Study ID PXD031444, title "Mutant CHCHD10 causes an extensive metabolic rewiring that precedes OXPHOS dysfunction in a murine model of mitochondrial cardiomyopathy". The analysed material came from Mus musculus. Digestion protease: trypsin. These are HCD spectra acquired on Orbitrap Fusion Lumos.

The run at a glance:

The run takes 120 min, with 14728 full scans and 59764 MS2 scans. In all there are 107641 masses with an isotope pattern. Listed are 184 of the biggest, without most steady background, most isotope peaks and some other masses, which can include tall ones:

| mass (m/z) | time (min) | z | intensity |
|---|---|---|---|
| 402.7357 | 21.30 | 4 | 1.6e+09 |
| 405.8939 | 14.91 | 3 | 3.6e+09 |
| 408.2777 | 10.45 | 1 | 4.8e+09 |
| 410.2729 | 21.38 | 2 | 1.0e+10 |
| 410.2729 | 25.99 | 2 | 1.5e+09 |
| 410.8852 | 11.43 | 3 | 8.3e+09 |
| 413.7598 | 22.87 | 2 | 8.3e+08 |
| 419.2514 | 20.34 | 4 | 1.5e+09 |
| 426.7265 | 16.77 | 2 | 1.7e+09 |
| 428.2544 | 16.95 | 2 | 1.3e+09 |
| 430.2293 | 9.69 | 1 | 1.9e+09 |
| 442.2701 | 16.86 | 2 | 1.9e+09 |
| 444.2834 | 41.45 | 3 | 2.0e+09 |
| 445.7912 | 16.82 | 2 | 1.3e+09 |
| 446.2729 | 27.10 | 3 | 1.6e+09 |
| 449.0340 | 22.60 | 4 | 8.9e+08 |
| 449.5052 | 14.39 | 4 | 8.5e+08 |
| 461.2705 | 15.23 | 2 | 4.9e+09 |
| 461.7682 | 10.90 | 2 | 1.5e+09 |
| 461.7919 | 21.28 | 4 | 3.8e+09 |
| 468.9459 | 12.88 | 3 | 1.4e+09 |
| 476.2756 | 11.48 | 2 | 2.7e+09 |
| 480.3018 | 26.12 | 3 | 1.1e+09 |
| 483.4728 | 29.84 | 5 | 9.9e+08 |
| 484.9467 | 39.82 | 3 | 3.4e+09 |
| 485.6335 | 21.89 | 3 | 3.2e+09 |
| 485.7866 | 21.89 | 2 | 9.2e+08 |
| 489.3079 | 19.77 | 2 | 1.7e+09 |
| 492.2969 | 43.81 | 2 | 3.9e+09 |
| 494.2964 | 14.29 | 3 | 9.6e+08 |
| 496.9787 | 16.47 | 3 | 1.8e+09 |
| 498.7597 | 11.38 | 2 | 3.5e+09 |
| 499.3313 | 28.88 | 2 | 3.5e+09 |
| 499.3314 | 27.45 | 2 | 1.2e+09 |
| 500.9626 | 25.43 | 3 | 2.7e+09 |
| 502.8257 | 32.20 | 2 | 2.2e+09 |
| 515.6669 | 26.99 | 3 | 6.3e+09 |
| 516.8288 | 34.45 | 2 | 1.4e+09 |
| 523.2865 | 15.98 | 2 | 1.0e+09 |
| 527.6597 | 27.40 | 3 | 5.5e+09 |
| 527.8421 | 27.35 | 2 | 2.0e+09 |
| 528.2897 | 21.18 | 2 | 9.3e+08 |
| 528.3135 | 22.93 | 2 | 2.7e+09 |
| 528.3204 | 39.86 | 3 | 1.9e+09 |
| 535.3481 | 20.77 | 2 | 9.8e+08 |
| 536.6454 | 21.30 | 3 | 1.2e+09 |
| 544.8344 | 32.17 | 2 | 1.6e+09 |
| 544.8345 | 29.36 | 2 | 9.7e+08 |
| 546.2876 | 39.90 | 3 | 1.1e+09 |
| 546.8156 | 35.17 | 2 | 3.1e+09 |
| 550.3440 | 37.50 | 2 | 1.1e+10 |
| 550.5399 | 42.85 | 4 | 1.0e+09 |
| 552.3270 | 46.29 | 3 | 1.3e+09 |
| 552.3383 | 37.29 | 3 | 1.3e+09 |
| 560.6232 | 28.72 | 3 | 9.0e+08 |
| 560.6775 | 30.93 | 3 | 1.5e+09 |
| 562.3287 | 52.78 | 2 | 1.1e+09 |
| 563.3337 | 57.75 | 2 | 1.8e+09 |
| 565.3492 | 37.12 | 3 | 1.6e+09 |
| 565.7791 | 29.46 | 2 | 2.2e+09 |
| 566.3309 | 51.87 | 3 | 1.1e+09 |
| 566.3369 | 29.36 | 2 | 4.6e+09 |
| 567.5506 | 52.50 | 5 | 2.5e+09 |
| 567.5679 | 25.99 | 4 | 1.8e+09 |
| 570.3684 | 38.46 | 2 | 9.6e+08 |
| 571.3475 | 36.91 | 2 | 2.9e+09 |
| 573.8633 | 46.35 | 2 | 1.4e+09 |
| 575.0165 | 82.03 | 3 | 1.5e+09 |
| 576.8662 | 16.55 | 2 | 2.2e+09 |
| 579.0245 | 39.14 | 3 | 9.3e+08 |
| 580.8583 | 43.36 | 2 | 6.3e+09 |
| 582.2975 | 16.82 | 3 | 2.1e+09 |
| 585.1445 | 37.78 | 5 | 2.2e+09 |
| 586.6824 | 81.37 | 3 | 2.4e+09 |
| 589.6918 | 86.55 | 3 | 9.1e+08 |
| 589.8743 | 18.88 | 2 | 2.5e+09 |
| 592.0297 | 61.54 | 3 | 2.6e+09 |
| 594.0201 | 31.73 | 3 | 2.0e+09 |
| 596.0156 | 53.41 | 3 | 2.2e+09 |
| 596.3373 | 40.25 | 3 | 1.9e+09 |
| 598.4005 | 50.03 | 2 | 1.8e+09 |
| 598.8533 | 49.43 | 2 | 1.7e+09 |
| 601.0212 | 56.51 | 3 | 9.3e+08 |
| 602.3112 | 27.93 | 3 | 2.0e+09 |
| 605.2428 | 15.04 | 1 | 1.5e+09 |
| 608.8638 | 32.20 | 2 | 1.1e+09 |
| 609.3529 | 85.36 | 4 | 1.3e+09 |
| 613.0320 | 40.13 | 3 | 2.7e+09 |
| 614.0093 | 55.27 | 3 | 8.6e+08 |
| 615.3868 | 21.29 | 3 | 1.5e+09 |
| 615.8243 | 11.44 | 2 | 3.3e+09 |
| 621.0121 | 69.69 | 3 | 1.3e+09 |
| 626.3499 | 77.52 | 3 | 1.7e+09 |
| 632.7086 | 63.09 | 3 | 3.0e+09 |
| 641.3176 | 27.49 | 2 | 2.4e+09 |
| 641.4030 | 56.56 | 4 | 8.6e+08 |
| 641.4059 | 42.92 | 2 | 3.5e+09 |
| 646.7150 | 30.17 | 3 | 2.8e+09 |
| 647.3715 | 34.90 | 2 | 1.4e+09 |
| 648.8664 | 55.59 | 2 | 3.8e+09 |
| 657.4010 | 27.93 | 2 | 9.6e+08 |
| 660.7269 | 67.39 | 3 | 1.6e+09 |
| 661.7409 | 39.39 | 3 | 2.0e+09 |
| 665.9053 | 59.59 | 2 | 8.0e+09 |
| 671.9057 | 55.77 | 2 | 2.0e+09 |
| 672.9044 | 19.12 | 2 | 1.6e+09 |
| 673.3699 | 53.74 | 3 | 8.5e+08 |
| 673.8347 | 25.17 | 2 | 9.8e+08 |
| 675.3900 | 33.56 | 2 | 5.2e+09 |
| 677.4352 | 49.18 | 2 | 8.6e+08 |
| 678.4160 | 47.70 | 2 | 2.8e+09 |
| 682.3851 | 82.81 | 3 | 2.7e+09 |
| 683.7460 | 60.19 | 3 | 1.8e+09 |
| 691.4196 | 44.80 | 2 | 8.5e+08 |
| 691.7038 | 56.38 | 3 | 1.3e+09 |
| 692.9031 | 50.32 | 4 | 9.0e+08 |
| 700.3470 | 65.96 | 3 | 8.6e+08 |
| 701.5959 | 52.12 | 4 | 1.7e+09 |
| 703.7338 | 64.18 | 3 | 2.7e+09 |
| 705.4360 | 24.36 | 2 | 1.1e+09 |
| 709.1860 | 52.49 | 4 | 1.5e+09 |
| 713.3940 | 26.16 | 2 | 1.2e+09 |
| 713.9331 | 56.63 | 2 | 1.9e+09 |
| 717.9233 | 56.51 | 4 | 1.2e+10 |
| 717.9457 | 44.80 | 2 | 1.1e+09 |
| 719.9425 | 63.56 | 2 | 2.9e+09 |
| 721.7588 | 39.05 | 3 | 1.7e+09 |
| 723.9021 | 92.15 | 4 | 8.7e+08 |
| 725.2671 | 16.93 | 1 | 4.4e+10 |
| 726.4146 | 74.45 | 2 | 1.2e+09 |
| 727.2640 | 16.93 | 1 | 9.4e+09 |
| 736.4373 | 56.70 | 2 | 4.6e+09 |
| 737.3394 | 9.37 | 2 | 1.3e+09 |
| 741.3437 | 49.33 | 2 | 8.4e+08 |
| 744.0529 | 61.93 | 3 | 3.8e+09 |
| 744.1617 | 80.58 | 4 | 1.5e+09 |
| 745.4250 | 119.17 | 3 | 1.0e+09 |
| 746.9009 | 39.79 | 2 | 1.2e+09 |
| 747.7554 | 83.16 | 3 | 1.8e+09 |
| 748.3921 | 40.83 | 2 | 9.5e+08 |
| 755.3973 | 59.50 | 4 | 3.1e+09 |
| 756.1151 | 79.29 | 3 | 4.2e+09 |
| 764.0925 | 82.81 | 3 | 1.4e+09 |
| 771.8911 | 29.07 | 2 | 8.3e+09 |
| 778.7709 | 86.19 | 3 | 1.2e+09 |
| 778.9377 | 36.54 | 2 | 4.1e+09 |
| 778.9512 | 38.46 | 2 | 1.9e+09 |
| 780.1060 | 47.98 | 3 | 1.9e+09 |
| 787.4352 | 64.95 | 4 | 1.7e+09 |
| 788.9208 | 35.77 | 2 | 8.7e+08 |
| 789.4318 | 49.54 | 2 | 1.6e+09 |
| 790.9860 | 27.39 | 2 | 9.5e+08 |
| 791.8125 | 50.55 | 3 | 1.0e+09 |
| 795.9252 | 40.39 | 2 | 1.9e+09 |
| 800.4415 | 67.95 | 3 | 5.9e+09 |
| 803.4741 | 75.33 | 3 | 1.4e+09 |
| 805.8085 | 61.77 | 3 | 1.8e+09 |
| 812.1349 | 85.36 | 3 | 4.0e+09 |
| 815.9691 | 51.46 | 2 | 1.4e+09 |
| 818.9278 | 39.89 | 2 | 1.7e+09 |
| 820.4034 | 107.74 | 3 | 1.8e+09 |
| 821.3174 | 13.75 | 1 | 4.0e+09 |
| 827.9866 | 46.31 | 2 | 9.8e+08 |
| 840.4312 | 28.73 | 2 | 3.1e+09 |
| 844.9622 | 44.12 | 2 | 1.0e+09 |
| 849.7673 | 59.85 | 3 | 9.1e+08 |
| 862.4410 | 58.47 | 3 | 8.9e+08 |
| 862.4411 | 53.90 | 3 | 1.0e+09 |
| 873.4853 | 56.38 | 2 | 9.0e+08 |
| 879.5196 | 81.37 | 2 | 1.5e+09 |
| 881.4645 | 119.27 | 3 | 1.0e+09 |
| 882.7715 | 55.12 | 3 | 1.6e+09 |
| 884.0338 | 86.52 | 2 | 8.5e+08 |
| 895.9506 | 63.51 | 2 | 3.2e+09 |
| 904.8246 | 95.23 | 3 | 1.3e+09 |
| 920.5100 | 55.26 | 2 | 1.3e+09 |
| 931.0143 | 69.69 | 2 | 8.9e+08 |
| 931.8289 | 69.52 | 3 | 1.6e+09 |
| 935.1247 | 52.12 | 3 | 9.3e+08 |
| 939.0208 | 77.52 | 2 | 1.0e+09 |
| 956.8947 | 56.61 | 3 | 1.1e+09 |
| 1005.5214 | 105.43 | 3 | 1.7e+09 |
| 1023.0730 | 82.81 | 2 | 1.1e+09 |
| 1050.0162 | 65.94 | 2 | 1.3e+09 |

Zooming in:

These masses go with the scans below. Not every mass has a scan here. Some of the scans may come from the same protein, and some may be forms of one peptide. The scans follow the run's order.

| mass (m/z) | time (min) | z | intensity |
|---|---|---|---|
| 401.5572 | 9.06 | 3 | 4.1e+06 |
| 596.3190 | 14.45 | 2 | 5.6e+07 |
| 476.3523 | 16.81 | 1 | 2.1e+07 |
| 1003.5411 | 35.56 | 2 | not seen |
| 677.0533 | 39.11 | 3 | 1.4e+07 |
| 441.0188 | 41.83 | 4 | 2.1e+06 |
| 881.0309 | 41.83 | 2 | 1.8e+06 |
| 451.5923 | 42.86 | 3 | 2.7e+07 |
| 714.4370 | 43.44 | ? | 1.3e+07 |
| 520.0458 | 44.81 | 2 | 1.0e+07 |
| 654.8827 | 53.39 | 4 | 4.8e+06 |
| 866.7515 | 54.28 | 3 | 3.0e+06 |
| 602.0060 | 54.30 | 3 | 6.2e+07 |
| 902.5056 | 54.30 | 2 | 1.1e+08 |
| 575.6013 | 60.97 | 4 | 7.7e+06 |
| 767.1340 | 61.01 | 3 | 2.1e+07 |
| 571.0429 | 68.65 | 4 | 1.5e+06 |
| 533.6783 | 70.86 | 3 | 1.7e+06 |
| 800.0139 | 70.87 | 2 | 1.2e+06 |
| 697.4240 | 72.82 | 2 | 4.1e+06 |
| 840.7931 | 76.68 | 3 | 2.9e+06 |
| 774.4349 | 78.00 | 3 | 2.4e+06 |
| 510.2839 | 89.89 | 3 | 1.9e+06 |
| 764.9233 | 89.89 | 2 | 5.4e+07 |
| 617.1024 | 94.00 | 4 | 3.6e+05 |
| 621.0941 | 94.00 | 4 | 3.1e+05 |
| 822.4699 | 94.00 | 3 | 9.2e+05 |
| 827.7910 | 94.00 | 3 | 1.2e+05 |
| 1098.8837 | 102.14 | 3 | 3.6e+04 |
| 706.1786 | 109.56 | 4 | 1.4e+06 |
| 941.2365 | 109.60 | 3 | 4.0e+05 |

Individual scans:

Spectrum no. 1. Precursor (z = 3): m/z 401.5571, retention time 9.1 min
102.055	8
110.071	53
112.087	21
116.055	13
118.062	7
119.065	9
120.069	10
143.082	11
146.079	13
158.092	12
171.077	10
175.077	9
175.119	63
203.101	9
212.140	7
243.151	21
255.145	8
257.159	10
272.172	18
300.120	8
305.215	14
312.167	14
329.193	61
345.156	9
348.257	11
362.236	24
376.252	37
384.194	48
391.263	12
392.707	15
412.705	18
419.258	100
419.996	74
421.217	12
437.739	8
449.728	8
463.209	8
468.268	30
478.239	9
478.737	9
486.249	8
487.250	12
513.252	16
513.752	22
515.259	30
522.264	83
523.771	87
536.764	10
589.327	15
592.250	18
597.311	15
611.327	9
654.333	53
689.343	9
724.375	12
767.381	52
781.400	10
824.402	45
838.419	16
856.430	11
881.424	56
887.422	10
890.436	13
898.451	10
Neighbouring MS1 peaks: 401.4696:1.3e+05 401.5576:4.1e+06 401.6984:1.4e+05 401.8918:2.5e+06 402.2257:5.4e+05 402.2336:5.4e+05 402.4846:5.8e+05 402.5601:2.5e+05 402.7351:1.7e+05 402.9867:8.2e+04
Peptide matches:
- (tmtpro)-GGP(ox)GERGPR (prob. 0.75)
- another sequence or form (prob. 0.25)
Protein: Collagen alpha-1(VI) chain (Col6a1, Q04857), if the peptide is right
Labelled peaks:
| m/z | ion |
|---|---|
| 102.055 | Imm-E |
| 112.087 | Imm-R-NH3 |
| 143.082 | internal GP(ox)-CO |
| 158.092 | y1-NH3 |
| 171.077 | internal GP(ox) |
| 175.119 | y1 |
| 243.151 | y4(2+) |
| 255.145 | y2-NH3 |
| 272.172 | y2 |
| 300.120 | internal P(ox)GE |
| 305.215 | cleaved tag |
| 312.167 | y3-NH3 |
| 329.193 | y3 |
| 362.236 | b1 |
| 384.194 | y7-NH3(2+) |
| 391.263 | a2 |
| 392.707 | y7(2+) |
| 412.705 | y8-NH3(2+) |
| 419.258 | b2 |
| 421.217 | y8(2+) |
| 437.739 | b6(2+) |
| 468.268 | y4-NH3 |
| 589.327 | b4 |
| 597.311 | y5-NH3 |
| 654.333 | y6-NH3 |
| 767.381 | y7-NH3 |
| 824.402 | y8-NH3 |

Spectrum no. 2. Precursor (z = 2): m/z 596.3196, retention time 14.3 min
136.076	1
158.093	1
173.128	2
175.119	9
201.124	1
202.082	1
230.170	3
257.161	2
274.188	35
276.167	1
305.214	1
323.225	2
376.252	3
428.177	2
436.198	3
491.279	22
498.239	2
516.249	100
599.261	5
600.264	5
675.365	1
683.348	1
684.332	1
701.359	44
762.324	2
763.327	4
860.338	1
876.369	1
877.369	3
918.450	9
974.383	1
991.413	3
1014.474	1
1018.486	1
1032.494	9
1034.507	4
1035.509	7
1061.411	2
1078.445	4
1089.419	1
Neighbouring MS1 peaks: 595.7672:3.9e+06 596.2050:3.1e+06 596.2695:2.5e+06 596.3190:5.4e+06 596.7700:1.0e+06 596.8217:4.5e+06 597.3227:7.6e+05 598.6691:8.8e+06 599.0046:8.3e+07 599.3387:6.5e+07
Peptide matches:
- (tmtpro)-ADPSQDVR (prob. 0.99)
Protein: Collagen alpha-1(VI) chain (Col6a1, Q04857)
Labelled peaks:
| m/z | ion |
|---|---|
| 158.093 | y1-NH3 |
| 175.119 | y1 |
| 257.161 | y2-NH3 |
| 274.188 | y2 |
| 305.214 | cleaved tag |
| 376.252 | b1 |
| 428.177 | internal DPSQ |
| 491.279 | b2 |
| 675.365 | b4 |
| 683.348 | y6-H2O |
| 684.332 | y6-NH3 |
| 701.359 | y6 |
| 918.450 | b6 |

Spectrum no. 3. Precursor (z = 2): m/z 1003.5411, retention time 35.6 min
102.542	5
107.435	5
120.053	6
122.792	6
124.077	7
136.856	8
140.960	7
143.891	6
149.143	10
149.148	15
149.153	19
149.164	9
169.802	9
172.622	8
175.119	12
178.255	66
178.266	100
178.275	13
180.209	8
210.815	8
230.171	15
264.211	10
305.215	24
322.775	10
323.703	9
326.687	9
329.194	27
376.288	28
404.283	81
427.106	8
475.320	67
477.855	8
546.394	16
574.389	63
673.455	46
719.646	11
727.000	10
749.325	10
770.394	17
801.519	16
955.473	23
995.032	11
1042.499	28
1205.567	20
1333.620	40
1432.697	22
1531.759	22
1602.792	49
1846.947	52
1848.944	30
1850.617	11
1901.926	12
Peptide matches:
- (tmtpro)-VAVVQYSGQGQQQPGR (prob. 0.99)
Protein: Collagen alpha-1(VI) chain (Col6a1, Q04857)
Labelled peaks:
| m/z | ion |
|---|---|
| 175.119 | y1 |
| 305.215 | cleaved tag |
| 329.194 | y3 |
| 376.288 | a1 |
| 404.283 | b1 |
| 475.320 | b2 |
| 546.394 | a3 |
| 574.389 | b3 |
| 673.455 | b4 |
| 770.394 | y7 |
| 801.519 | b5 |
| 955.473 | y9 |
| 995.032 | p-NH3(2+) |
| 1042.499 | y10 |
| 1205.567 | y11 |
| 1333.620 | y12 |
| 1432.697 | y13 |
| 1531.759 | y14 |
| 1602.792 | y15 |

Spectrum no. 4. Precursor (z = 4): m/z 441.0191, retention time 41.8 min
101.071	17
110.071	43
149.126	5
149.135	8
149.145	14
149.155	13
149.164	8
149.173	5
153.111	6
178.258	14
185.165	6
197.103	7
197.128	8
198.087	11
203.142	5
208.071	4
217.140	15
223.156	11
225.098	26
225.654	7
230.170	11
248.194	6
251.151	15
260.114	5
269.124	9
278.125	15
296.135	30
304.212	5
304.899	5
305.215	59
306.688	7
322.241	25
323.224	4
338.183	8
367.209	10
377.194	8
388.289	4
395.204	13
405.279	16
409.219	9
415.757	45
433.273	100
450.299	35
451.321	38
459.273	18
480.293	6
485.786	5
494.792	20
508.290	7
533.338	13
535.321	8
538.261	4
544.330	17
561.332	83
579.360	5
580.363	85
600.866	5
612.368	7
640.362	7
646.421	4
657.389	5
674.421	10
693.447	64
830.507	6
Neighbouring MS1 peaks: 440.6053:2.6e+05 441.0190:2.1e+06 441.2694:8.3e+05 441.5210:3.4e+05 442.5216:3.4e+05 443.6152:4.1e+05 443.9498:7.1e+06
Peptide matches:
- (tmtpro)-QQLVASHLEK(tmtpro) (prob. 0.99)
Protein: Dynactin subunit 2 (Dctn2, Q99KJ8)
Labelled peaks:
| m/z | ion |
|---|---|
| 101.071 | Imm-Q |
| 110.071 | Imm-H |
| 197.103 | internal SH-CO |
| 223.156 | internal HL-CO |
| 225.098 | internal SH |
| 251.151 | internal HL |
| 278.125 | internal ASH-H2O |
| 296.135 | internal ASH |
| 305.215 | cleaved tag |
| 338.183 | internal SHL |
| 395.204 | internal VASH |
| 405.279 | a1 |
| 409.219 | internal ASHL |
| 415.757 | y4(2+) |
| 433.273 | b1 |
| 451.321 | y1 |
| 459.273 | y5(2+) |
| 485.786 | y6-H2O(2+) |
| 494.792 | y6(2+) |
| 533.338 | a2 |
| 535.321 | y7-H2O(2+) |
| 544.330 | y7(2+) |
| 561.332 | b2 |
| 580.363 | y2 |
| 600.866 | y8(2+) |
| 646.421 | a3 |
| 657.389 | b3-NH3 |
| 674.421 | b3 |
| 693.447 | y3 |
| 830.507 | y4 |

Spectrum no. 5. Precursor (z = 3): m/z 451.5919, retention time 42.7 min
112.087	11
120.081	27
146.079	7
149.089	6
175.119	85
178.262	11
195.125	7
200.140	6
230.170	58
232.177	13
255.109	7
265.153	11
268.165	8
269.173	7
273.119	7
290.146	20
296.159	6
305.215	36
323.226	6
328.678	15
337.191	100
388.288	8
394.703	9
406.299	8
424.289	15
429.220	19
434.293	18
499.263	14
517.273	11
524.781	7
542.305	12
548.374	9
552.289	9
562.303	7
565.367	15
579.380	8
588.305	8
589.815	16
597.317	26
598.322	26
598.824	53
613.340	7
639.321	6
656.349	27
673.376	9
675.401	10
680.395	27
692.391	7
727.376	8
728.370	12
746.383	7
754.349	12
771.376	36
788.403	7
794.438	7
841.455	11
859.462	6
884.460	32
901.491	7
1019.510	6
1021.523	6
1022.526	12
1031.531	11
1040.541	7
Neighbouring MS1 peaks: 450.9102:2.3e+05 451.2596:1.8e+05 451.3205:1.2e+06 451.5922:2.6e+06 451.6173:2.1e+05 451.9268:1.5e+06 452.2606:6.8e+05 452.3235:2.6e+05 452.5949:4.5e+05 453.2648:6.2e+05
Peptide matches:
- (tmtpro)-FIDNLRDR (prob. 0.98)
Protein: Collagen alpha-1(VI) chain (Col6a1, Q04857)
Labelled peaks:
| m/z | ion |
|---|---|
| 112.087 | Imm-R-NH3 |
| 120.081 | Imm-F |
| 175.119 | y1 |
| 273.119 | y2-NH3 |
| 290.146 | y2 |
| 305.215 | cleaved tag |
| 328.678 | y5-NH3(2+) |
| 337.191 | y5(2+) |
| 394.703 | y6(2+) |
| 424.289 | a1 |
| 429.220 | y3-NH3 |
| 499.263 | internal DNLR |
| 542.305 | y4-NH3 |
| 565.367 | b2 |
| 656.349 | y5-NH3 |
| 673.376 | y5 |
| 680.395 | b3 |
| 771.376 | y6-NH3 |
| 788.403 | y6 |
| 794.438 | b4 |
| 884.460 | y7-NH3 |
| 901.491 | y7 |

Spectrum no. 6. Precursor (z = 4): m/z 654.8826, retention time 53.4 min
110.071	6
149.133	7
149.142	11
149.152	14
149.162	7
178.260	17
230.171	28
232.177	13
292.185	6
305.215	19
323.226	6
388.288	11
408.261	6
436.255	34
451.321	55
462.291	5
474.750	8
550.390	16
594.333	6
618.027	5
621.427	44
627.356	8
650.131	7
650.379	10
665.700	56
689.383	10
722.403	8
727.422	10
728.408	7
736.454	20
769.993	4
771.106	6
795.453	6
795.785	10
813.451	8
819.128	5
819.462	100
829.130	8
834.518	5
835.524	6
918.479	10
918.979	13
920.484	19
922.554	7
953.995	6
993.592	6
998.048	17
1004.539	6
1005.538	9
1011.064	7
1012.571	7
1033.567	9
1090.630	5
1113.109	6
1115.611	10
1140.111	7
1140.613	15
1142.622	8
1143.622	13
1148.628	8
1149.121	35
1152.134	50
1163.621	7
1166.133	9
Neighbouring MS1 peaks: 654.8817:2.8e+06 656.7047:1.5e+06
Peptide matches:
- (tmtpro)-MPSGRDELK(tmtpro)ASVDAVK(tmtpro) via the M+1 peak (prob. 0.99)
Protein: Collagen alpha-1(VI) chain (Col6a1, Q04857)
Labelled peaks:
| m/z | ion |
|---|---|
| 305.215 | cleaved tag |
| 408.261 | a1 |
| 436.255 | b1 |
| 451.321 | y1 |
| 474.750 | b6(2+) |
| 550.390 | y2 |
| 594.333 | b11(3+) |
| 621.427 | y3 |
| 627.356 | b12(3+) |
| 650.131 | p-H2O(4+) |
| 650.379 | p-NH3(4+) |
| 665.700 | b13(3+) |
| 689.383 | b14(3+) |
| 722.403 | b15(3+) |
| 727.422 | y15(3+) |
| 736.454 | y4 |
| 769.993 | y9(2+) |
| 834.518 | y10(2+) |
| 835.524 | y5 |
| 922.554 | y6 |
| 993.592 | y7 |
| 998.048 | b13(2+) |
| 1033.567 | b14(2+) |
| 1090.630 | y15(2+) |

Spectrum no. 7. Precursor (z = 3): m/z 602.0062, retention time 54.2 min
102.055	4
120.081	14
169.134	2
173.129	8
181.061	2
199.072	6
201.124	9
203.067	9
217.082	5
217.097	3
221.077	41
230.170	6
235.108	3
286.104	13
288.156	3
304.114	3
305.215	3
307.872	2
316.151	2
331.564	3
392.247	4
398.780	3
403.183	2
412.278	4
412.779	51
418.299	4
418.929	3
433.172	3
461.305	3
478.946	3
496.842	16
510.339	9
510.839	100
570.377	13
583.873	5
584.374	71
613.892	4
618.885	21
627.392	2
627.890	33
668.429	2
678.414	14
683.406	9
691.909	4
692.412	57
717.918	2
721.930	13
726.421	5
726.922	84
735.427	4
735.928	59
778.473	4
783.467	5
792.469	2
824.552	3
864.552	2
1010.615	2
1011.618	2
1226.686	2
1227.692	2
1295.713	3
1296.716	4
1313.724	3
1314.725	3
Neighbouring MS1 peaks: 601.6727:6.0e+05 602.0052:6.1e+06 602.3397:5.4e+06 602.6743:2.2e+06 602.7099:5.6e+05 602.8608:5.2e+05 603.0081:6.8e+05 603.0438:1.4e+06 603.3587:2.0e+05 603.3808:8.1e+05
Peptide matches:
- (tmtpro)-SK(tmtpro)PVFSESLSD (prob. 0.99)
Protein: Mitochondrial import inner membrane translocase subunit Tim8 A (Timm8a1, Q9WVA2)
Labelled peaks:
| m/z | ion |
|---|---|
| 102.055 | Imm-E |
| 120.081 | Imm-F |
| 173.129 | internal SL-CO |
| 199.072 | internal SE-H2O |
| 201.124 | internal SL |
| 203.067 | y2-H2O |
| 217.082 | internal SE |
| 217.097 | internal FS-H2O |
| 221.077 | y2 |
| 235.108 | internal FS |
| 286.104 | internal SES-H2O |
| 288.156 | internal SLS |
| 304.114 | internal SES |
| 305.215 | cleaved tag |
| 316.151 | y3-H2O |
| 392.247 | b1 |
| 403.183 | y4-H2O |
| 412.779 | b2(2+) |
| 461.305 | b3(2+) |
| 510.839 | b4(2+) |
| 584.374 | b5(2+) |
| 618.885 | b6-H2O(2+) |
| 627.890 | b6(2+) |
| 683.406 | b7-H2O(2+) |
| 692.412 | b7(2+) |
| 726.922 | b8-H2O(2+) |
| 735.928 | b8(2+) |
| 783.467 | b9-H2O(2+) |
| 792.469 | b9(2+) |
| 824.552 | b2 |

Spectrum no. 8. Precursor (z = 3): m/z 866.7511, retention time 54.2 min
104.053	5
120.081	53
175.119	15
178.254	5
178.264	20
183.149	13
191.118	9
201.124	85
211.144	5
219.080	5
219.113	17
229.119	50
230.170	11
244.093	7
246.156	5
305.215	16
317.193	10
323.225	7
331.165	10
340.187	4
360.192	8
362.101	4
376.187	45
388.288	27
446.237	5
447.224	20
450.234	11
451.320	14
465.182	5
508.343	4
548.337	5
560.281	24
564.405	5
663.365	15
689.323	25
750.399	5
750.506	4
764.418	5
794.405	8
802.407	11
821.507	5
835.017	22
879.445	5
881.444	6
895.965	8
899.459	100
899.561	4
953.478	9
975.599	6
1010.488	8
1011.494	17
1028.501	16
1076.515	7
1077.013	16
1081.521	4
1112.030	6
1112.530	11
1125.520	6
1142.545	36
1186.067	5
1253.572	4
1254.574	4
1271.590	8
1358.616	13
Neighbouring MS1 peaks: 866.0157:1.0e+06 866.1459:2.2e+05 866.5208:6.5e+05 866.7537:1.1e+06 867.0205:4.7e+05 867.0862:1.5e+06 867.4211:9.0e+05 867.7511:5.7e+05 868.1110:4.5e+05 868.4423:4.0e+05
Peptide matches:
- DIFAMDDK(tmtpro)SENEPIENEAAR (prob. 0.99)
Protein: Succinate--CoA ligase [GDP-forming] subunit beta, mitochondrial (Suclg2, Q9Z2I8)
Labelled peaks:
| m/z | ion |
|---|---|
| 104.053 | Imm-M |
| 120.081 | Imm-F |
| 175.119 | y1 |
| 183.149 | internal PI-CO |
| 191.118 | internal FA-CO |
| 201.124 | a2 |
| 211.144 | internal PI |
| 219.113 | internal FA |
| 229.119 | b2 |
| 244.093 | internal EN |
| 246.156 | y2 |
| 305.215 | cleaved tag |
| 317.193 | y3 |
| 340.187 | internal EPI |
| 362.101 | internal MDD |
| 376.187 | b3 |
| 446.237 | y4 |
| 447.224 | b4 |
| 450.234 | y8(2+) |
| 465.182 | internal FAMD |
| 548.337 | internal DK(tmtpro) |
| 560.281 | y5 |
| 663.365 | internal DDK(tmtpro) |
| 689.323 | y6 |
| 750.399 | internal DDK(tmtpro)S |
| 794.405 | internal MDDK(tmtpro) |
| 802.407 | y7 |
| 881.444 | y8-H2O |
| 895.965 | y13(2+) |
| 899.459 | y8 |
| 953.478 | y14(2+) |
| 1010.488 | y9-H2O |
| 1028.501 | y9 |
| 1076.515 | y16(2+) |
| 1077.013 | b16(2+) |
| 1112.030 | y17(2+) |
| 1112.530 | y17(2+) isotope |
| 1125.520 | y10-NH3 |
| 1142.545 | y10 |
| 1253.572 | y11-H2O |
| 1254.574 | y11-H2O isotope |
| 1271.590 | y11 |
| 1358.616 | y12 |

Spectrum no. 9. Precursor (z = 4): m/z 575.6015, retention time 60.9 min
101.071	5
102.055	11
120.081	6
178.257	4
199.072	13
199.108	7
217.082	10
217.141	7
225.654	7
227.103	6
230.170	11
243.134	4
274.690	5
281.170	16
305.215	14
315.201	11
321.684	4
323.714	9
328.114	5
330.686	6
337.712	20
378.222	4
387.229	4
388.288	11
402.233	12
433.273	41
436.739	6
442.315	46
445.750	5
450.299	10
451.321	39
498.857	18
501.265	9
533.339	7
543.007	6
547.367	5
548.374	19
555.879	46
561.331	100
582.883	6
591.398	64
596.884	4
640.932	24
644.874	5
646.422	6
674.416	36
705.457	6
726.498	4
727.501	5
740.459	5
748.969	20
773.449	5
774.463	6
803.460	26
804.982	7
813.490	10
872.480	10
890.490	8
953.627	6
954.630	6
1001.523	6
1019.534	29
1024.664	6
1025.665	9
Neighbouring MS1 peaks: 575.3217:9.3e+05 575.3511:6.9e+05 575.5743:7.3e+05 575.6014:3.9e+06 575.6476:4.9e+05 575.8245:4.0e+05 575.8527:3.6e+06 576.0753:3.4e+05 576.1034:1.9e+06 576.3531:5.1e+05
Peptide matches:
- (tmtpro)-QQIESEVANLK(tmtpro)K(tmtpro) (prob. 0.99)
Protein: COP9 signalosome complex subunit 7a (Cops7a, Q9CZ04)
Labelled peaks:
| m/z | ion |
|---|---|
| 101.071 | Imm-Q |
| 102.055 | Imm-E |
| 199.072 | internal ES-H2O |
| 217.082 | internal ES |
| 243.134 | internal IE |
| 305.215 | cleaved tag |
| 433.273 | b1 |
| 442.315 | y2(2+) |
| 451.321 | y1 |
| 498.857 | y3(2+) |
| 533.339 | a2 |
| 547.367 | y4-NH3(2+) |
| 555.879 | y4(2+) |
| 561.331 | b2 |
| 582.883 | y5-NH3(2+) |
| 591.398 | y5(2+) |
| 640.932 | y6(2+) |
| 646.422 | a3 |
| 674.416 | b3 |
| 705.457 | y7(2+) |
| 740.459 | y8-NH3(2+) |
| 748.969 | y8(2+) |
| 803.460 | b4 |
| 804.982 | y9-NH3(2+) |
| 813.490 | y9(2+) |
| 872.480 | b5-H2O |
| 890.490 | b5 |
| 1001.523 | b6-H2O |
| 1019.534 | b6 |

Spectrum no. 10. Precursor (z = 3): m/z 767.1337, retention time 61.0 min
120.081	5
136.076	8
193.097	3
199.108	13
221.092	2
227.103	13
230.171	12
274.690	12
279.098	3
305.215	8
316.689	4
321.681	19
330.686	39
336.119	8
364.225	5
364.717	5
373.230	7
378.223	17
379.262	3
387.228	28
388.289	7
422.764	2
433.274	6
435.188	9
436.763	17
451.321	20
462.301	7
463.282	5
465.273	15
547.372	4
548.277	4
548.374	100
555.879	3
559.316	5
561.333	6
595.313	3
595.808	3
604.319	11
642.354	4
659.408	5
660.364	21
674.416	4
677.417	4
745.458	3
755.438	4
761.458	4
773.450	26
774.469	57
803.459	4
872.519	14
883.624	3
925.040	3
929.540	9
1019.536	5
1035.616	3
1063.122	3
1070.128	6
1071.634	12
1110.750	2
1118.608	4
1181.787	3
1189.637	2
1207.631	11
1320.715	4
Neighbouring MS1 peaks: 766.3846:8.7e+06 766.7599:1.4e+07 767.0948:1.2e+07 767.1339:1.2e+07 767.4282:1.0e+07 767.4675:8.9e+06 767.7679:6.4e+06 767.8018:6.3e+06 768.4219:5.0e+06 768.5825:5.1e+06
Same neutral mass as scan 9, in a different charge state and at about the same time. Recurring here: scan 9's b1, b2, b3, b4, b6, y1 and y4(2+).
Peptide matches:
- (tmtpro)-QQIESEVANLK(tmtpro)K(tmtpro) (prob. 0.90)
Protein: COP9 signalosome complex subunit 7a (Cops7a, Q9CZ04)
Labelled peaks:
| m/z | ion |
|---|---|
| 305.215 | cleaved tag |
| 433.274 | b1 |
| 451.321 | y1 |
| 555.879 | y4(2+) |
| 561.333 | b2 |
| 674.416 | b3 |
| 761.458 | p-NH3(3+) |
| 803.459 | b4 |
| 883.624 | y2 |
| 925.040 | b11(2+) |
| 1019.536 | b6 |
| 1110.750 | y4 |
| 1118.608 | b7 |
| 1181.787 | y5 |
| 1189.637 | b8 |

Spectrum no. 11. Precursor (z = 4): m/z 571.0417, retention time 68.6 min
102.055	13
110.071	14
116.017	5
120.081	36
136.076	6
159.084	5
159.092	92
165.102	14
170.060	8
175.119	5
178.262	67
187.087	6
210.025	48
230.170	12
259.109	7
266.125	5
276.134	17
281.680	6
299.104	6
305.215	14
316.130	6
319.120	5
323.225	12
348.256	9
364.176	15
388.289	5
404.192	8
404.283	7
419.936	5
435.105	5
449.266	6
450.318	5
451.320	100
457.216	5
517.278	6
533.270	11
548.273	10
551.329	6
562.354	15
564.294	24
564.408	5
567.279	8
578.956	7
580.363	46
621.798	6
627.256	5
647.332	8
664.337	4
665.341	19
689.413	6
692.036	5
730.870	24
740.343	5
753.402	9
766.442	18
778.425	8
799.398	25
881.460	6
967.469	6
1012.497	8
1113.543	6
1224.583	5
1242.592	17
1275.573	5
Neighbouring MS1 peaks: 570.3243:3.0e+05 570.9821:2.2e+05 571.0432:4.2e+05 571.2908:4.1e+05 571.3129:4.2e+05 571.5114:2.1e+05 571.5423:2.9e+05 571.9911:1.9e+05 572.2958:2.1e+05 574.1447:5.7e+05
Peptide matches:
- FQQLVHQMTELC(cam)WEK(tmtpro) (prob. 0.99)
Protein: Mitochondrial import inner membrane translocase subunit Tim8 A (Timm8a1, Q9WVA2)
Labelled peaks:
| m/z | ion |
|---|---|
| 102.055 | Imm-E |
| 110.071 | Imm-H |
| 120.081 | Imm-F |
| 159.092 | Imm-W |
| 259.109 | b2-NH3 |
| 266.125 | internal HQ |
| 276.134 | b2 |
| 281.680 | y2-H2O(2+) |
| 305.215 | cleaved tag |
| 316.130 | internal WE |
| 404.192 | b3 |
| 451.320 | y1 |
| 517.278 | b4 |
| 548.273 | b9-H2O(2+) |
| 562.354 | y2-H2O |
| 580.363 | y2 |
| 621.798 | b10(2+) |
| 753.402 | b6 |
| 766.442 | y3 |
| 881.460 | b7 |
| 1012.497 | b8 |
| 1113.543 | b9 |
| 1224.583 | b10-H2O |
| 1242.592 | b10 |

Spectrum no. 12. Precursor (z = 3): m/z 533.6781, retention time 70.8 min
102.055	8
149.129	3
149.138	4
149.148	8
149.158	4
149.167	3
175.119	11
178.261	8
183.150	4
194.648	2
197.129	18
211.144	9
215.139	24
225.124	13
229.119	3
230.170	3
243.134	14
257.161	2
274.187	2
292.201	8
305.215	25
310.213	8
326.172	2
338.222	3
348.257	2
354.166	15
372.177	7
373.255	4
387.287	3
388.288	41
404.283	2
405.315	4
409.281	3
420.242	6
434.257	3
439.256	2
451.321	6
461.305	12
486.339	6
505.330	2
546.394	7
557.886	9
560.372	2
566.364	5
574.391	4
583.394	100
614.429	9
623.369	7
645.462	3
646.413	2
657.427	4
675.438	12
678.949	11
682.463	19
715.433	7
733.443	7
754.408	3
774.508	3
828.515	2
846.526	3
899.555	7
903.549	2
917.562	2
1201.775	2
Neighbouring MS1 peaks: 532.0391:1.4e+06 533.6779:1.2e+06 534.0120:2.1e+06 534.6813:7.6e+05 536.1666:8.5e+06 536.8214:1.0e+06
Peptide matches:
- ELELK(tmtpro)VPLVVR (prob. 0.99)
Protein: Succinate--CoA ligase [GDP-forming] subunit beta, mitochondrial (Suclg2, Q9Z2I8)
Labelled peaks:
| m/z | ion |
|---|---|
| 102.055 | a1 |
| 175.119 | y1 |
| 183.150 | internal PL-CO |
| 197.129 | internal VP |
| 211.144 | internal PL |
| 215.139 | a2 |
| 225.124 | b2-H2O |
| 243.134 | b2 |
| 257.161 | y2-NH3 |
| 274.187 | y2 |
| 292.201 | y5(2+) |
| 305.215 | cleaved tag |
| 310.213 | internal VPL |
| 354.166 | b3-H2O |
| 372.177 | b3 |
| 373.255 | y3 |
| 409.281 | internal VPLV |
| 486.339 | y4 |
| 546.394 | internal LK(tmtpro) |
| 557.886 | y7(2+) |
| 566.364 | y5-NH3 |
| 583.394 | y5 |
| 614.429 | y8(2+) |
| 645.462 | internal LK(tmtpro)V |
| 657.427 | internal ELK(tmtpro)-H2O |
| 675.438 | internal ELK(tmtpro) |
| 678.949 | y9(2+) |
| 682.463 | y6 |
| 774.508 | internal ELK(tmtpro)V |
| 899.555 | b5-H2O |
| 917.562 | b5 |

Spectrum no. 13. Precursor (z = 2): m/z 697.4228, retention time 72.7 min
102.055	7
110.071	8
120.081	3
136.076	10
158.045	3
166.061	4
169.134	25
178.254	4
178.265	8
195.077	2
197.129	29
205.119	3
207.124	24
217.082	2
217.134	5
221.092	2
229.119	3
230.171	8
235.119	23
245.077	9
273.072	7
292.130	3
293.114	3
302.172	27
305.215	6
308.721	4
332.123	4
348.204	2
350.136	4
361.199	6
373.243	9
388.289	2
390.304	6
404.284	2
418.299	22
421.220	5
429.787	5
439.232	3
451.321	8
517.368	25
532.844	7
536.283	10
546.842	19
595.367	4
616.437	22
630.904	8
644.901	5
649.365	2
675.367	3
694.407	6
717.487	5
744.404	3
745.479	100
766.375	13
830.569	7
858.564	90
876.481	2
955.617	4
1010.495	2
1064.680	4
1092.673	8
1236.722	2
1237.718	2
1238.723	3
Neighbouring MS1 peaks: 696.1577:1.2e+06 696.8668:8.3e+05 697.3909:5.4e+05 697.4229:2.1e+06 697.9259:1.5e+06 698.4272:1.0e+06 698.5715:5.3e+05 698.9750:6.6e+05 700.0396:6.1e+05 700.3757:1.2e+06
Peptide matches:
- (tmtpro)-LVVELPHPVS (prob. 0.99)
Protein: Prostaglandin reductase-3 (Ptgr3, Q8BGC4)
Labelled peaks:
| m/z | ion |
|---|---|
| 102.055 | Imm-E |
| 110.071 | Imm-H |
| 169.134 | internal PV-CO |
| 197.129 | internal PV |
| 205.119 | y2 |
| 207.124 | internal PH-CO |
| 229.119 | internal VE |
| 235.119 | internal PH |
| 302.172 | y3 |
| 305.215 | cleaved tag |
| 348.204 | internal LPH |
| 390.304 | a1 |
| 418.299 | b1 |
| 421.220 | y4-H2O |
| 439.232 | y4 |
| 517.368 | b2 |
| 536.283 | y5 |
| 546.842 | b7(2+) |
| 595.367 | b8(2+) |
| 616.437 | b3 |
| 644.901 | b9(2+) |
| 649.365 | y6 |
| 717.487 | a4 |
| 745.479 | b4 |
| 830.569 | a5 |
| 858.564 | b5 |
| 955.617 | b6 |
| 1064.680 | a7 |
| 1092.673 | b7 |

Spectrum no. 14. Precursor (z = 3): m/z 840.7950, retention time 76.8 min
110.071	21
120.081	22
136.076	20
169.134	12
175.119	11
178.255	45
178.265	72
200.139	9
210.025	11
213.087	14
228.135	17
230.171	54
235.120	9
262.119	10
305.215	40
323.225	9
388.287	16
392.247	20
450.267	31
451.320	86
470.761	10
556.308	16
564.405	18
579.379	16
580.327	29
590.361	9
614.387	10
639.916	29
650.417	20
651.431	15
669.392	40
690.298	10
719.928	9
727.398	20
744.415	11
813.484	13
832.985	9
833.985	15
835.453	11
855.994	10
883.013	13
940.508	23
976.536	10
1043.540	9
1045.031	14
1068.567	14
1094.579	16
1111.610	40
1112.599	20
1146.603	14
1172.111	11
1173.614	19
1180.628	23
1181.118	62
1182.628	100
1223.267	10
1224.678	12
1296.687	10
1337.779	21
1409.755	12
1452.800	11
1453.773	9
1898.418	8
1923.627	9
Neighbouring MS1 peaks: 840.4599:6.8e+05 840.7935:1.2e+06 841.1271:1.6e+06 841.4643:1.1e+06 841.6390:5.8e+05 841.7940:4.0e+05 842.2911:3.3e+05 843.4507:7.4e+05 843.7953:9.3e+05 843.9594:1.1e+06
Peptide matches:
- (tmtpro)-STSFNVQDLLPDREYK(tmtpro) (prob. 0.99)
Protein: Myosin light chain kinase, smooth muscle (Mylk, Q6PDN3)
Labelled peaks:
| m/z | ion |
|---|---|
| 120.081 | Imm-F |
| 136.076 | Imm-Y |
| 305.215 | cleaved tag |
| 392.247 | b1 |
| 450.267 | y4(2+) |
| 451.320 | y1 |
| 556.308 | y6(2+) |
| 580.327 | b3 |
| 614.387 | y2 |
| 669.392 | y8(2+) |
| 727.398 | b4 |
| 940.508 | b6 |
| 1068.567 | b7 |
| 1094.579 | y6-NH3 |
| 1111.610 | y6 |
| 1296.687 | b9 |
| 1337.779 | y8 |
| 1409.755 | b10 |
| 1452.800 | y9 |

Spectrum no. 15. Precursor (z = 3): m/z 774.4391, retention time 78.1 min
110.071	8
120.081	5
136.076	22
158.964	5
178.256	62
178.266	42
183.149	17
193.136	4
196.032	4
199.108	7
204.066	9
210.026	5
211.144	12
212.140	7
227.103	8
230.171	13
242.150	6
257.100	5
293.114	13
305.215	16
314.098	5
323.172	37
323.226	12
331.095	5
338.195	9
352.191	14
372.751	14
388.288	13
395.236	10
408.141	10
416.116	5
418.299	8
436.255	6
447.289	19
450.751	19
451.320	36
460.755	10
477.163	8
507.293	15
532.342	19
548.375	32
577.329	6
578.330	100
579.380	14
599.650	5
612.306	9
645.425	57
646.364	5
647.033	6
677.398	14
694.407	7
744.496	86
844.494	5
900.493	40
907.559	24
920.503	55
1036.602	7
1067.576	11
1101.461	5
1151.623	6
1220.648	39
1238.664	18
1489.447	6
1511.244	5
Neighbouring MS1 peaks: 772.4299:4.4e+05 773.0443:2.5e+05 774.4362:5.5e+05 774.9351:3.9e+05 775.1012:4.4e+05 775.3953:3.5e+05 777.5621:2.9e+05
Peptide matches:
- (tmtpro)-AAMPPQIIQFPEDQK(tmtpro) (prob. 0.90)
Protein: Myosin light chain kinase, smooth muscle (Mylk, Q6PDN3)
Labelled peaks:
| m/z | ion |
|---|---|
| 120.081 | Imm-F |
| 305.215 | cleaved tag |
| 323.172 | internal PPQ |
| 436.255 | internal PPQI |
| 447.289 | b2 |
| 451.320 | y1 |
| 460.755 | y5(2+) |
| 578.330 | b3 |
| 579.380 | y2 |
| 677.398 | internal PPQIIQ |
| 694.407 | y3 |
| 900.493 | b6 |
| 920.503 | y5 |
| 1067.576 | y6 |

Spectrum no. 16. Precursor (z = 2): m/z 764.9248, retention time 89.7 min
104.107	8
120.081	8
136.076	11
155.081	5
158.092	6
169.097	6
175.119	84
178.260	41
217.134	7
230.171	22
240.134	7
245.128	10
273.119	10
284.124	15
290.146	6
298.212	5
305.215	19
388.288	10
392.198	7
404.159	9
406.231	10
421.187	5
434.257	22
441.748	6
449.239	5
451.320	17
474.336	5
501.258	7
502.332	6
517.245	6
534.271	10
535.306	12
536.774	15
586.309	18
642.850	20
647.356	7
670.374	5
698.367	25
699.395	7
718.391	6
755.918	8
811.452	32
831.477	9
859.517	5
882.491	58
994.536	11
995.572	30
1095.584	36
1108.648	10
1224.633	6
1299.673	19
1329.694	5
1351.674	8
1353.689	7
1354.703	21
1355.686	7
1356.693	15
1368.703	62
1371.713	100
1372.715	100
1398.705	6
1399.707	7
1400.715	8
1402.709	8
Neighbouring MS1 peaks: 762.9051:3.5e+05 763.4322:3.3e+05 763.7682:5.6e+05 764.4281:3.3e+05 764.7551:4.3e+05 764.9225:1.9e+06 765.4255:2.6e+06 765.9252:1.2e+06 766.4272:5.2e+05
Peptide matches:
- (tmtpro)-ETYLAILMDR (prob. 0.99)
Protein: Succinate--CoA ligase [GDP-forming] subunit beta, mitochondrial (Suclg2, Q9Z2I8)
Labelled peaks:
| m/z | ion |
|---|---|
| 136.076 | Imm-Y |
| 158.092 | y1-NH3 |
| 175.119 | y1 |
| 273.119 | y2-NH3 |
| 290.146 | y2 |
| 298.212 | internal LAI |
| 305.215 | cleaved tag |
| 404.159 | y3-NH3 |
| 421.187 | y3 |
| 434.257 | b1 |
| 449.239 | internal TYLA |
| 517.245 | y4-NH3 |
| 534.271 | y4 |
| 535.306 | b2 |
| 647.356 | y5 |
| 670.374 | a3 |
| 698.367 | b3 |
| 718.391 | y6 |
| 755.918 | p-H2O(2+) |
| 811.452 | b4 |
| 831.477 | y7 |
| 882.491 | b5 |
| 994.536 | y8 |
| 995.572 | b6 |
| 1095.584 | y9 |
| 1108.648 | b7 |

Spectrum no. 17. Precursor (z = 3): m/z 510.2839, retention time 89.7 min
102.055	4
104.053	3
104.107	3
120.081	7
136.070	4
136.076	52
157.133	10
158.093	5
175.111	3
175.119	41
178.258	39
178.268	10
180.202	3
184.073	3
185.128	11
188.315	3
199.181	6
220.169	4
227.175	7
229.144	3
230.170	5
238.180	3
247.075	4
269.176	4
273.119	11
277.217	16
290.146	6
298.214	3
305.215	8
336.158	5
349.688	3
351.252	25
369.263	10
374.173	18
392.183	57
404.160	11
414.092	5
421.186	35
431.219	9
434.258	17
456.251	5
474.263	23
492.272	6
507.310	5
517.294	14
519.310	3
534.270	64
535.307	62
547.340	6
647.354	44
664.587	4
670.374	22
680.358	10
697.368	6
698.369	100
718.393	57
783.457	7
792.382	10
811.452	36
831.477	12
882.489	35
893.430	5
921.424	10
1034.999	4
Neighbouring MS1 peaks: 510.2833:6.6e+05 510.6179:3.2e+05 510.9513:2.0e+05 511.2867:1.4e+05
Same neutral mass as scan 16, in a different charge state and at about the same time. Recurring here: that scan's b5, y1, y2, y3, y4, y5, y6 and y7.
Peptide matches:
- (tmtpro)-ETYLAILMDR (prob. 0.99)
Protein: Succinate--CoA ligase [GDP-forming] subunit beta, mitochondrial (Suclg2, Q9Z2I8)
Labelled peaks:
| m/z | ion |
|---|---|
| 102.055 | Imm-E |
| 104.053 | Imm-M |
| 136.076 | Imm-Y |
| 157.133 | internal LA-CO |
| 158.093 | y1-NH3 |
| 175.119 | y1 |
| 185.128 | internal LA |
| 199.181 | internal IL-CO |
| 227.175 | internal IL |
| 247.075 | internal MD |
| 273.119 | y2-NH3 |
| 290.146 | y2 |
| 298.214 | internal LAI |
| 305.215 | cleaved tag |
| 404.160 | y3-NH3 |
| 421.186 | y3 |
| 434.258 | b1 |
| 507.310 | a2 |
| 517.294 | b2-H2O |
| 534.270 | y4 |
| 535.307 | b2 |
| 647.354 | y5 |
| 670.374 | a3 |
| 680.358 | b3-H2O |
| 698.369 | b3 |
| 718.393 | y6 |
| 783.457 | a4 |
| 811.452 | b4 |
| 831.477 | y7 |
| 882.489 | b5 |

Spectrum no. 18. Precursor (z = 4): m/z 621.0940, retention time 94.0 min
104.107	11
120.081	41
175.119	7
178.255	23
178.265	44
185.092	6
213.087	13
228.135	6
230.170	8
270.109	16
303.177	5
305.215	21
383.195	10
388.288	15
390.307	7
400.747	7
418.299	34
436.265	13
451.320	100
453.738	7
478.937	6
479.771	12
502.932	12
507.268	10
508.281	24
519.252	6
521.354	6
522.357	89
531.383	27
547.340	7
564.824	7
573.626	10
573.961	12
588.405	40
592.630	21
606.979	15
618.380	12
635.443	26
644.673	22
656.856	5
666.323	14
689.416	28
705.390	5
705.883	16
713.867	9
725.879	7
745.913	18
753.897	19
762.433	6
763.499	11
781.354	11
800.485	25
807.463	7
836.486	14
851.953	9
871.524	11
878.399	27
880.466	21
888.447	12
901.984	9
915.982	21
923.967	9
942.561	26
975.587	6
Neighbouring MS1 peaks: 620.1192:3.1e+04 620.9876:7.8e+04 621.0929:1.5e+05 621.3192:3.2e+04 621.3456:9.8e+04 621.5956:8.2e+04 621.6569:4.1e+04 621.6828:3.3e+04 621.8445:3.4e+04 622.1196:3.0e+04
Peptide matches:
- (tmtpro)-LLGPDAAINLADPDGALAK(tmtpro) with a potassium ion in place of a proton (+37.956 Da) (unlocalised) (prob. 0.90)
Protein: Dynactin subunit 2 (Dctn2, Q99KJ8)
Labelled peaks:
| m/z | ion |
|---|---|
| 270.109 | internal GPD |
| 305.215 | cleaved tag |
| 383.195 | internal LGPD |
| 390.307 | a1 |
| 418.299 | b1 |
| 451.320 | y1 |
| 522.357 | y2 |
| 531.383 | b2 |
| 588.405 | b3 |
| 635.443 | y3 |
| 713.867 | y11(2+) |
| 763.499 | y5 |
| 800.485 | b5 |
| 871.524 | b6 |
| 942.561 | b7 |
| 975.587 | y7 |

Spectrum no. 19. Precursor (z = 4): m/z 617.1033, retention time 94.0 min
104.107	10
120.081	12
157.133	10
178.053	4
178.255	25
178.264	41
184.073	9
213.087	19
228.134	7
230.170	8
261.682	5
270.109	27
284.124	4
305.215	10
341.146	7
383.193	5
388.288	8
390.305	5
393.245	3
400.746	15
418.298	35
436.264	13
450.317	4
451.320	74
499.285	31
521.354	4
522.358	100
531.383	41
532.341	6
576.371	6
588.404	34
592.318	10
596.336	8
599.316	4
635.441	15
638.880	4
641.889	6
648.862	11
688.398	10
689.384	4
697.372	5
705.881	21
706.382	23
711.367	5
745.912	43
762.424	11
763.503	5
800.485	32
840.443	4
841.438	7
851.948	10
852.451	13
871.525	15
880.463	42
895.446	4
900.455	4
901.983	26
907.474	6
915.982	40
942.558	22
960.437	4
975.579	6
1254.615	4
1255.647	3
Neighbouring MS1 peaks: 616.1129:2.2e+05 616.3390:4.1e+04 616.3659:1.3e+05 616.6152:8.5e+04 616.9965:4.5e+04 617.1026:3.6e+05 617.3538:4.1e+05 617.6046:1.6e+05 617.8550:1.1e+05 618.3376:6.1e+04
Compared with scan 18, the neutral mass is about 15.96 Da lighter. Recurring here: that scan's b5, b6, b7, y1, y2, y3, y5 and y7. Shifted by that mass, divided by the ion's charge: scan 18's y11(2+) to 705.881.
Peptide matches:
- (tmtpro)-LLGPDAAINLADPDGALAK(tmtpro) with a sodium ion in place of a proton (+21.982 Da) (unlocalised) (prob. 0.90)
Protein: Dynactin subunit 2 (Dctn2, Q99KJ8)
Labelled peaks:
| m/z | ion |
|---|---|
| 213.087 | internal PD |
| 228.134 | internal IN |
| 261.682 | y2(2+) |
| 270.109 | internal GPD |
| 284.124 | internal PDA |
| 305.215 | cleaved tag |
| 341.146 | internal GPDA |
| 383.193 | internal LGPD |
| 390.305 | a1 |
| 418.298 | b1 |
| 451.320 | y1 |
| 522.358 | y2 |
| 531.383 | b2 |
| 588.404 | b3 |
| 592.318 | y9(2+) |
| 635.441 | y3 |
| 648.862 | y10(2+) |
| 697.372 | y11-NH3(2+) |
| 705.881 | y11(2+) |
| 706.382 | y11(2+) isotope |
| 762.424 | y12(2+) |
| 763.503 | y5 |
| 800.485 | b5 |
| 871.525 | b6 |
| 942.558 | b7 |
| 975.579 | y7 |

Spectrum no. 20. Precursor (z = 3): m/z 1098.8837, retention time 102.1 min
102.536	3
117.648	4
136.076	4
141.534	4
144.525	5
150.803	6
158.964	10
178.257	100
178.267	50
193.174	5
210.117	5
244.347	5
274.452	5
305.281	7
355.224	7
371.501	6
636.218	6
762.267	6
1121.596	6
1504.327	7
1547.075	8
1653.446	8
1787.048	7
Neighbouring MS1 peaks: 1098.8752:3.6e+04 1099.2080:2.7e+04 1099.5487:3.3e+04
Peptide matches: none found

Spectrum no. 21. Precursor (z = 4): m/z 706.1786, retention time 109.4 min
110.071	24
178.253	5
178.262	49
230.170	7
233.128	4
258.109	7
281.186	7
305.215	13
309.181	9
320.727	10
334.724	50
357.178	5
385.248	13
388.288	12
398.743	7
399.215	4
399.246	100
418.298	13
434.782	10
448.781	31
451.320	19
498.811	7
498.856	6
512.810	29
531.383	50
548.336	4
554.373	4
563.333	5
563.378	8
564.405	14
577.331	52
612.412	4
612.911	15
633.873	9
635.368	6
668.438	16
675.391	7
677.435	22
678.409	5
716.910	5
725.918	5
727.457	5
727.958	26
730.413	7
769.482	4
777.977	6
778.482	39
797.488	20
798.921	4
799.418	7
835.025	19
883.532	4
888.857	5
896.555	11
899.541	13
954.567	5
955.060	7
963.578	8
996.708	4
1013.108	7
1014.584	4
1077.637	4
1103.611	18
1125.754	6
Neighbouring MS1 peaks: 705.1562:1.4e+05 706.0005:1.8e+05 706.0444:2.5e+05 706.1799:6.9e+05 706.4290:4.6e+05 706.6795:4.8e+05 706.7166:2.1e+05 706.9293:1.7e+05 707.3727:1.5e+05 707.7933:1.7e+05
Peptide matches:
- (tmtpro)-LLHEVQELTTEVEK(tmtpro)IK(tmtpro) (prob. 0.99)
Protein: Dynactin subunit 2 (Dctn2, Q99KJ8)
Labelled peaks:
| m/z | ion |
|---|---|
| 110.071 | Imm-H |
| 258.109 | internal QE |
| 305.215 | cleaved tag |
| 334.724 | b3(2+) |
| 357.178 | internal EVQ |
| 399.246 | b4(2+) |
| 418.298 | b1 |
| 448.781 | b5(2+) |
| 451.320 | y1 |
| 498.856 | y3(2+) |
| 512.810 | b6(2+) |
| 531.383 | b2 |
| 554.373 | y4-H2O(2+) |
| 563.378 | y4(2+) |
| 564.405 | y2 |
| 577.331 | b7(2+) |
| 612.911 | y5(2+) |
| 633.873 | b8(2+) |
| 668.438 | b3 |
| 675.391 | b9-H2O(2+) |
| 677.435 | y6(2+) |
| 725.918 | b10-H2O(2+) |
| 727.958 | y7(2+) |
| 769.482 | y8-H2O(2+) |
| 778.482 | y8(2+) |
| 797.488 | b4 |
| 835.025 | y9(2+) |
| 896.555 | b5 |
| 899.541 | y10(2+) |
| 954.567 | y11-H2O(2+) |
| 955.060 | y11-NH3(2+) |
| 963.578 | y11(2+) |
| 996.708 | y3 |
| 1013.108 | y12(2+) |
| 1077.637 | y13(2+) |
| 1125.754 | y4 |

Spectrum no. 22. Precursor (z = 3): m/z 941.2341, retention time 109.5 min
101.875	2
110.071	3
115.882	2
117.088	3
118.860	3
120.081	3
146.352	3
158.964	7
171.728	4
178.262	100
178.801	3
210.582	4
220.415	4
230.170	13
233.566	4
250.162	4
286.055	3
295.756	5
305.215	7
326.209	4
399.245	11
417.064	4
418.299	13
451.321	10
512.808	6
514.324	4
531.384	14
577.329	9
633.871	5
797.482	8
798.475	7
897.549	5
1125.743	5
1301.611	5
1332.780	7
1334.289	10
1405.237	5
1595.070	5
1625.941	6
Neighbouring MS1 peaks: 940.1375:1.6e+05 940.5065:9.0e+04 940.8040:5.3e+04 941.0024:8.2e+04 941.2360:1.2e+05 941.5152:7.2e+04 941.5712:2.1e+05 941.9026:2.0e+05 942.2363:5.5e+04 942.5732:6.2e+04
The same neutral mass as scan 21, at another charge and at about the same time. Shared peaks include that scan's b2, b4, b4(2+), b6(2+), b7(2+), b8(2+), y1 and y4.
Peptide matches:
- (tmtpro)-LLHEVQELTTEVEK(tmtpro)IK(tmtpro) (prob. 0.99)
Protein: Dynactin subunit 2 (Dctn2, Q99KJ8)
Labelled peaks:
| m/z | ion |
|---|---|
| 110.071 | Imm-H |
| 305.215 | cleaved tag |
| 399.245 | b4(2+) |
| 418.299 | b1 |
| 451.321 | y1 |
| 512.808 | b6(2+) |
| 531.384 | b2 |
| 577.329 | b7(2+) |
| 633.871 | b8(2+) |
| 797.482 | b4 |
| 1125.743 | y4 |

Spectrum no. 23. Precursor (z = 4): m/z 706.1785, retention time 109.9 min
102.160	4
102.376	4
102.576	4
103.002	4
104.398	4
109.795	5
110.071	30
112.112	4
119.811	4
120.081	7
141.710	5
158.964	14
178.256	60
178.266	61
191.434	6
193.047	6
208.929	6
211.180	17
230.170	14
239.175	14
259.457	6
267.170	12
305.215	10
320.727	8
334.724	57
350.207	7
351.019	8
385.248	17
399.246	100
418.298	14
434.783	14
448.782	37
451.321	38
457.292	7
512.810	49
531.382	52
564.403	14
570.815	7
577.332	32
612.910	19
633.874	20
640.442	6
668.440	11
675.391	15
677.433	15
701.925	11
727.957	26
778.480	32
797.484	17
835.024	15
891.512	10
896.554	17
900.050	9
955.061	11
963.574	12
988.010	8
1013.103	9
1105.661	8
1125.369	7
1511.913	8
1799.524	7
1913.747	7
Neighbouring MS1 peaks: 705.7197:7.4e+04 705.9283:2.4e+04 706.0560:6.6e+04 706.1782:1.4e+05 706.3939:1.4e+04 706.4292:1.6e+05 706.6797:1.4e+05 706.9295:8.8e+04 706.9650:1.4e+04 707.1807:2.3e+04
Same precursor as scan 21. The peaks in common include scan 21's y2, y5(2+), y6(2+), y7(2+), y8(2+), y9(2+), y11(2+) and y12(2+).
Peptide matches:
- (tmtpro)-LLHEVQELTTEVEK(tmtpro)IK(tmtpro) (prob. 0.99)
Protein: Dynactin subunit 2 (Dctn2, Q99KJ8)
Labelled peaks:
| m/z | ion |
|---|---|
| 110.071 | Imm-H |
| 305.215 | cleaved tag |
| 334.724 | b3(2+) |
| 399.246 | b4(2+) |
| 418.298 | b1 |
| 448.782 | b5(2+) |
| 451.321 | y1 |
| 512.810 | b6(2+) |
| 531.382 | b2 |
| 564.403 | y2 |
| 577.332 | b7(2+) |
| 612.910 | y5(2+) |
| 633.874 | b8(2+) |
| 640.442 | a3 |
| 668.440 | b3 |
| 675.391 | b9-H2O(2+) |
| 677.433 | y6(2+) |
| 701.925 | p-NH3(4+) |
| 727.957 | y7(2+) |
| 778.480 | y8(2+) |
| 797.484 | b4 |
| 835.024 | y9(2+) |
| 896.554 | b5 |
| 955.061 | y11-NH3(2+) |
| 963.574 | y11(2+) |
| 1013.103 | y12(2+) |

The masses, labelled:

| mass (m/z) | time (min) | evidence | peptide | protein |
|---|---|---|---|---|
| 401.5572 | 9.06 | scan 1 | (tmtpro)-GGP(ox)GERGPR (uncertain) | Col6a1, if the peptide is right |
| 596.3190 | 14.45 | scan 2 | (tmtpro)-ADPSQDVR | Col6a1 |
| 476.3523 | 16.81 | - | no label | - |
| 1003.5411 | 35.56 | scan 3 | (tmtpro)-VAVVQYSGQGQQQPGR | Col6a1 |
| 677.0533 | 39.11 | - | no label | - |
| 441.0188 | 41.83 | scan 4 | (tmtpro)-QQLVASHLEK(tmtpro) | Dctn2 |
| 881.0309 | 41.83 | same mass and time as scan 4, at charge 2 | (tmtpro)-QQLVASHLEK(tmtpro) | Dctn2 |
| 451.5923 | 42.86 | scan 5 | (tmtpro)-FIDNLRDR | Col6a1 |
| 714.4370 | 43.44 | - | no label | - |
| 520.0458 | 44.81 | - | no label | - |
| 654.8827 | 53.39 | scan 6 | (tmtpro)-MPSGRDELK(tmtpro)ASVDAVK(tmtpro) via the M+1 peak | Col6a1 |
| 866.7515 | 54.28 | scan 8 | DIFAMDDK(tmtpro)SENEPIENEAAR | Suclg2 |
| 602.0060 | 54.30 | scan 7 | (tmtpro)-SK(tmtpro)PVFSESLSD | Timm8a1 |
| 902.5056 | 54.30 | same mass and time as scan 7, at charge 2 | (tmtpro)-SK(tmtpro)PVFSESLSD | Timm8a1 |
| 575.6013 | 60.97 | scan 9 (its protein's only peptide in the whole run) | (tmtpro)-QQIESEVANLK(tmtpro)K(tmtpro) | Cops7a (rests on one peptide) |
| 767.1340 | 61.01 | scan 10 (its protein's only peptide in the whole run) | (tmtpro)-QQIESEVANLK(tmtpro)K(tmtpro) | Cops7a (rests on one peptide) |
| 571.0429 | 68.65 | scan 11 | FQQLVHQMTELC(cam)WEK(tmtpro) | Timm8a1 |
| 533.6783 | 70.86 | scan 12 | ELELK(tmtpro)VPLVVR | Suclg2 |
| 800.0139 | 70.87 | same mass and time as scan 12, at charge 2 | ELELK(tmtpro)VPLVVR | Suclg2 |
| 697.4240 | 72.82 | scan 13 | (tmtpro)-LVVELPHPVS | Ptgr3 |
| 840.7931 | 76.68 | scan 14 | (tmtpro)-STSFNVQDLLPDREYK(tmtpro) | Mylk |
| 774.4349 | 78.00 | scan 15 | (tmtpro)-AAMPPQIIQFPEDQK(tmtpro) | Mylk |
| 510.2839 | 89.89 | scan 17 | (tmtpro)-ETYLAILMDR | Suclg2 |
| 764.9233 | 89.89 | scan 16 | (tmtpro)-ETYLAILMDR | Suclg2 |
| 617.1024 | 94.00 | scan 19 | (tmtpro)-LLGPDAAINLADPDGALAK(tmtpro), carrying a sodium ion in place of a proton (+21.982 Da) at an undetermined site | Dctn2 |
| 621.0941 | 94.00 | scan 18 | (tmtpro)-LLGPDAAINLADPDGALAK(tmtpro) plus a potassium ion in place of a proton (+37.956 Da), site not determined | Dctn2 |
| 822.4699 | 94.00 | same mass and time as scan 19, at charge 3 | (tmtpro)-LLGPDAAINLADPDGALAK(tmtpro) plus a sodium ion in place of a proton (+21.982 Da), site not determined | Dctn2 |
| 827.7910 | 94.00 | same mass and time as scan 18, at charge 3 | (tmtpro)-LLGPDAAINLADPDGALAK(tmtpro) + a potassium ion in place of a proton (+37.956 Da) (site open) | Dctn2 |
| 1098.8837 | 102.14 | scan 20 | no label | - |
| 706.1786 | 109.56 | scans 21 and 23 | (tmtpro)-LLHEVQELTTEVEK(tmtpro)IK(tmtpro) | Dctn2 |
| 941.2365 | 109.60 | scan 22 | (tmtpro)-LLHEVQELTTEVEK(tmtpro)IK(tmtpro) | Dctn2 |

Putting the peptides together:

- Scans 2, 3, 5 and 6: 4 peptides of Collagen alpha-1(VI) chain (Col6a1, Q04857). These scans cover residues 68-75, 105-120 and 862-885 of its 1025 residues. Scan 1 may belong here too.
- Scans 4, 18, 19, 21, 22 and 23: 3 peptides of Dynactin subunit 2 (Dctn2, Q99KJ8). These scans cover residues 106-121 and 147-175 of its 402 residues.
- Scans 7 and 11: 2 peptides of Mitochondrial import inner membrane translocase subunit Tim8 A (Timm8a1, Q9WVA2). These scans cover residues 32-46 and 87-97 of its 97 residues.
- Scans 8, 12, 16 and 17: 3 peptides of Succinate--CoA ligase [GDP-forming] subunit beta, mitochondrial (Suclg2, Q9Z2I8). These scans cover residues 152-161, 273-292 and 383-393 of its 433 residues.
- Scans 14 and 15: 2 peptides of Myosin light chain kinase, smooth muscle (Mylk, Q6PDN3). These scans cover residues 1256-1270 and 1408-1423 of its 1941 residues.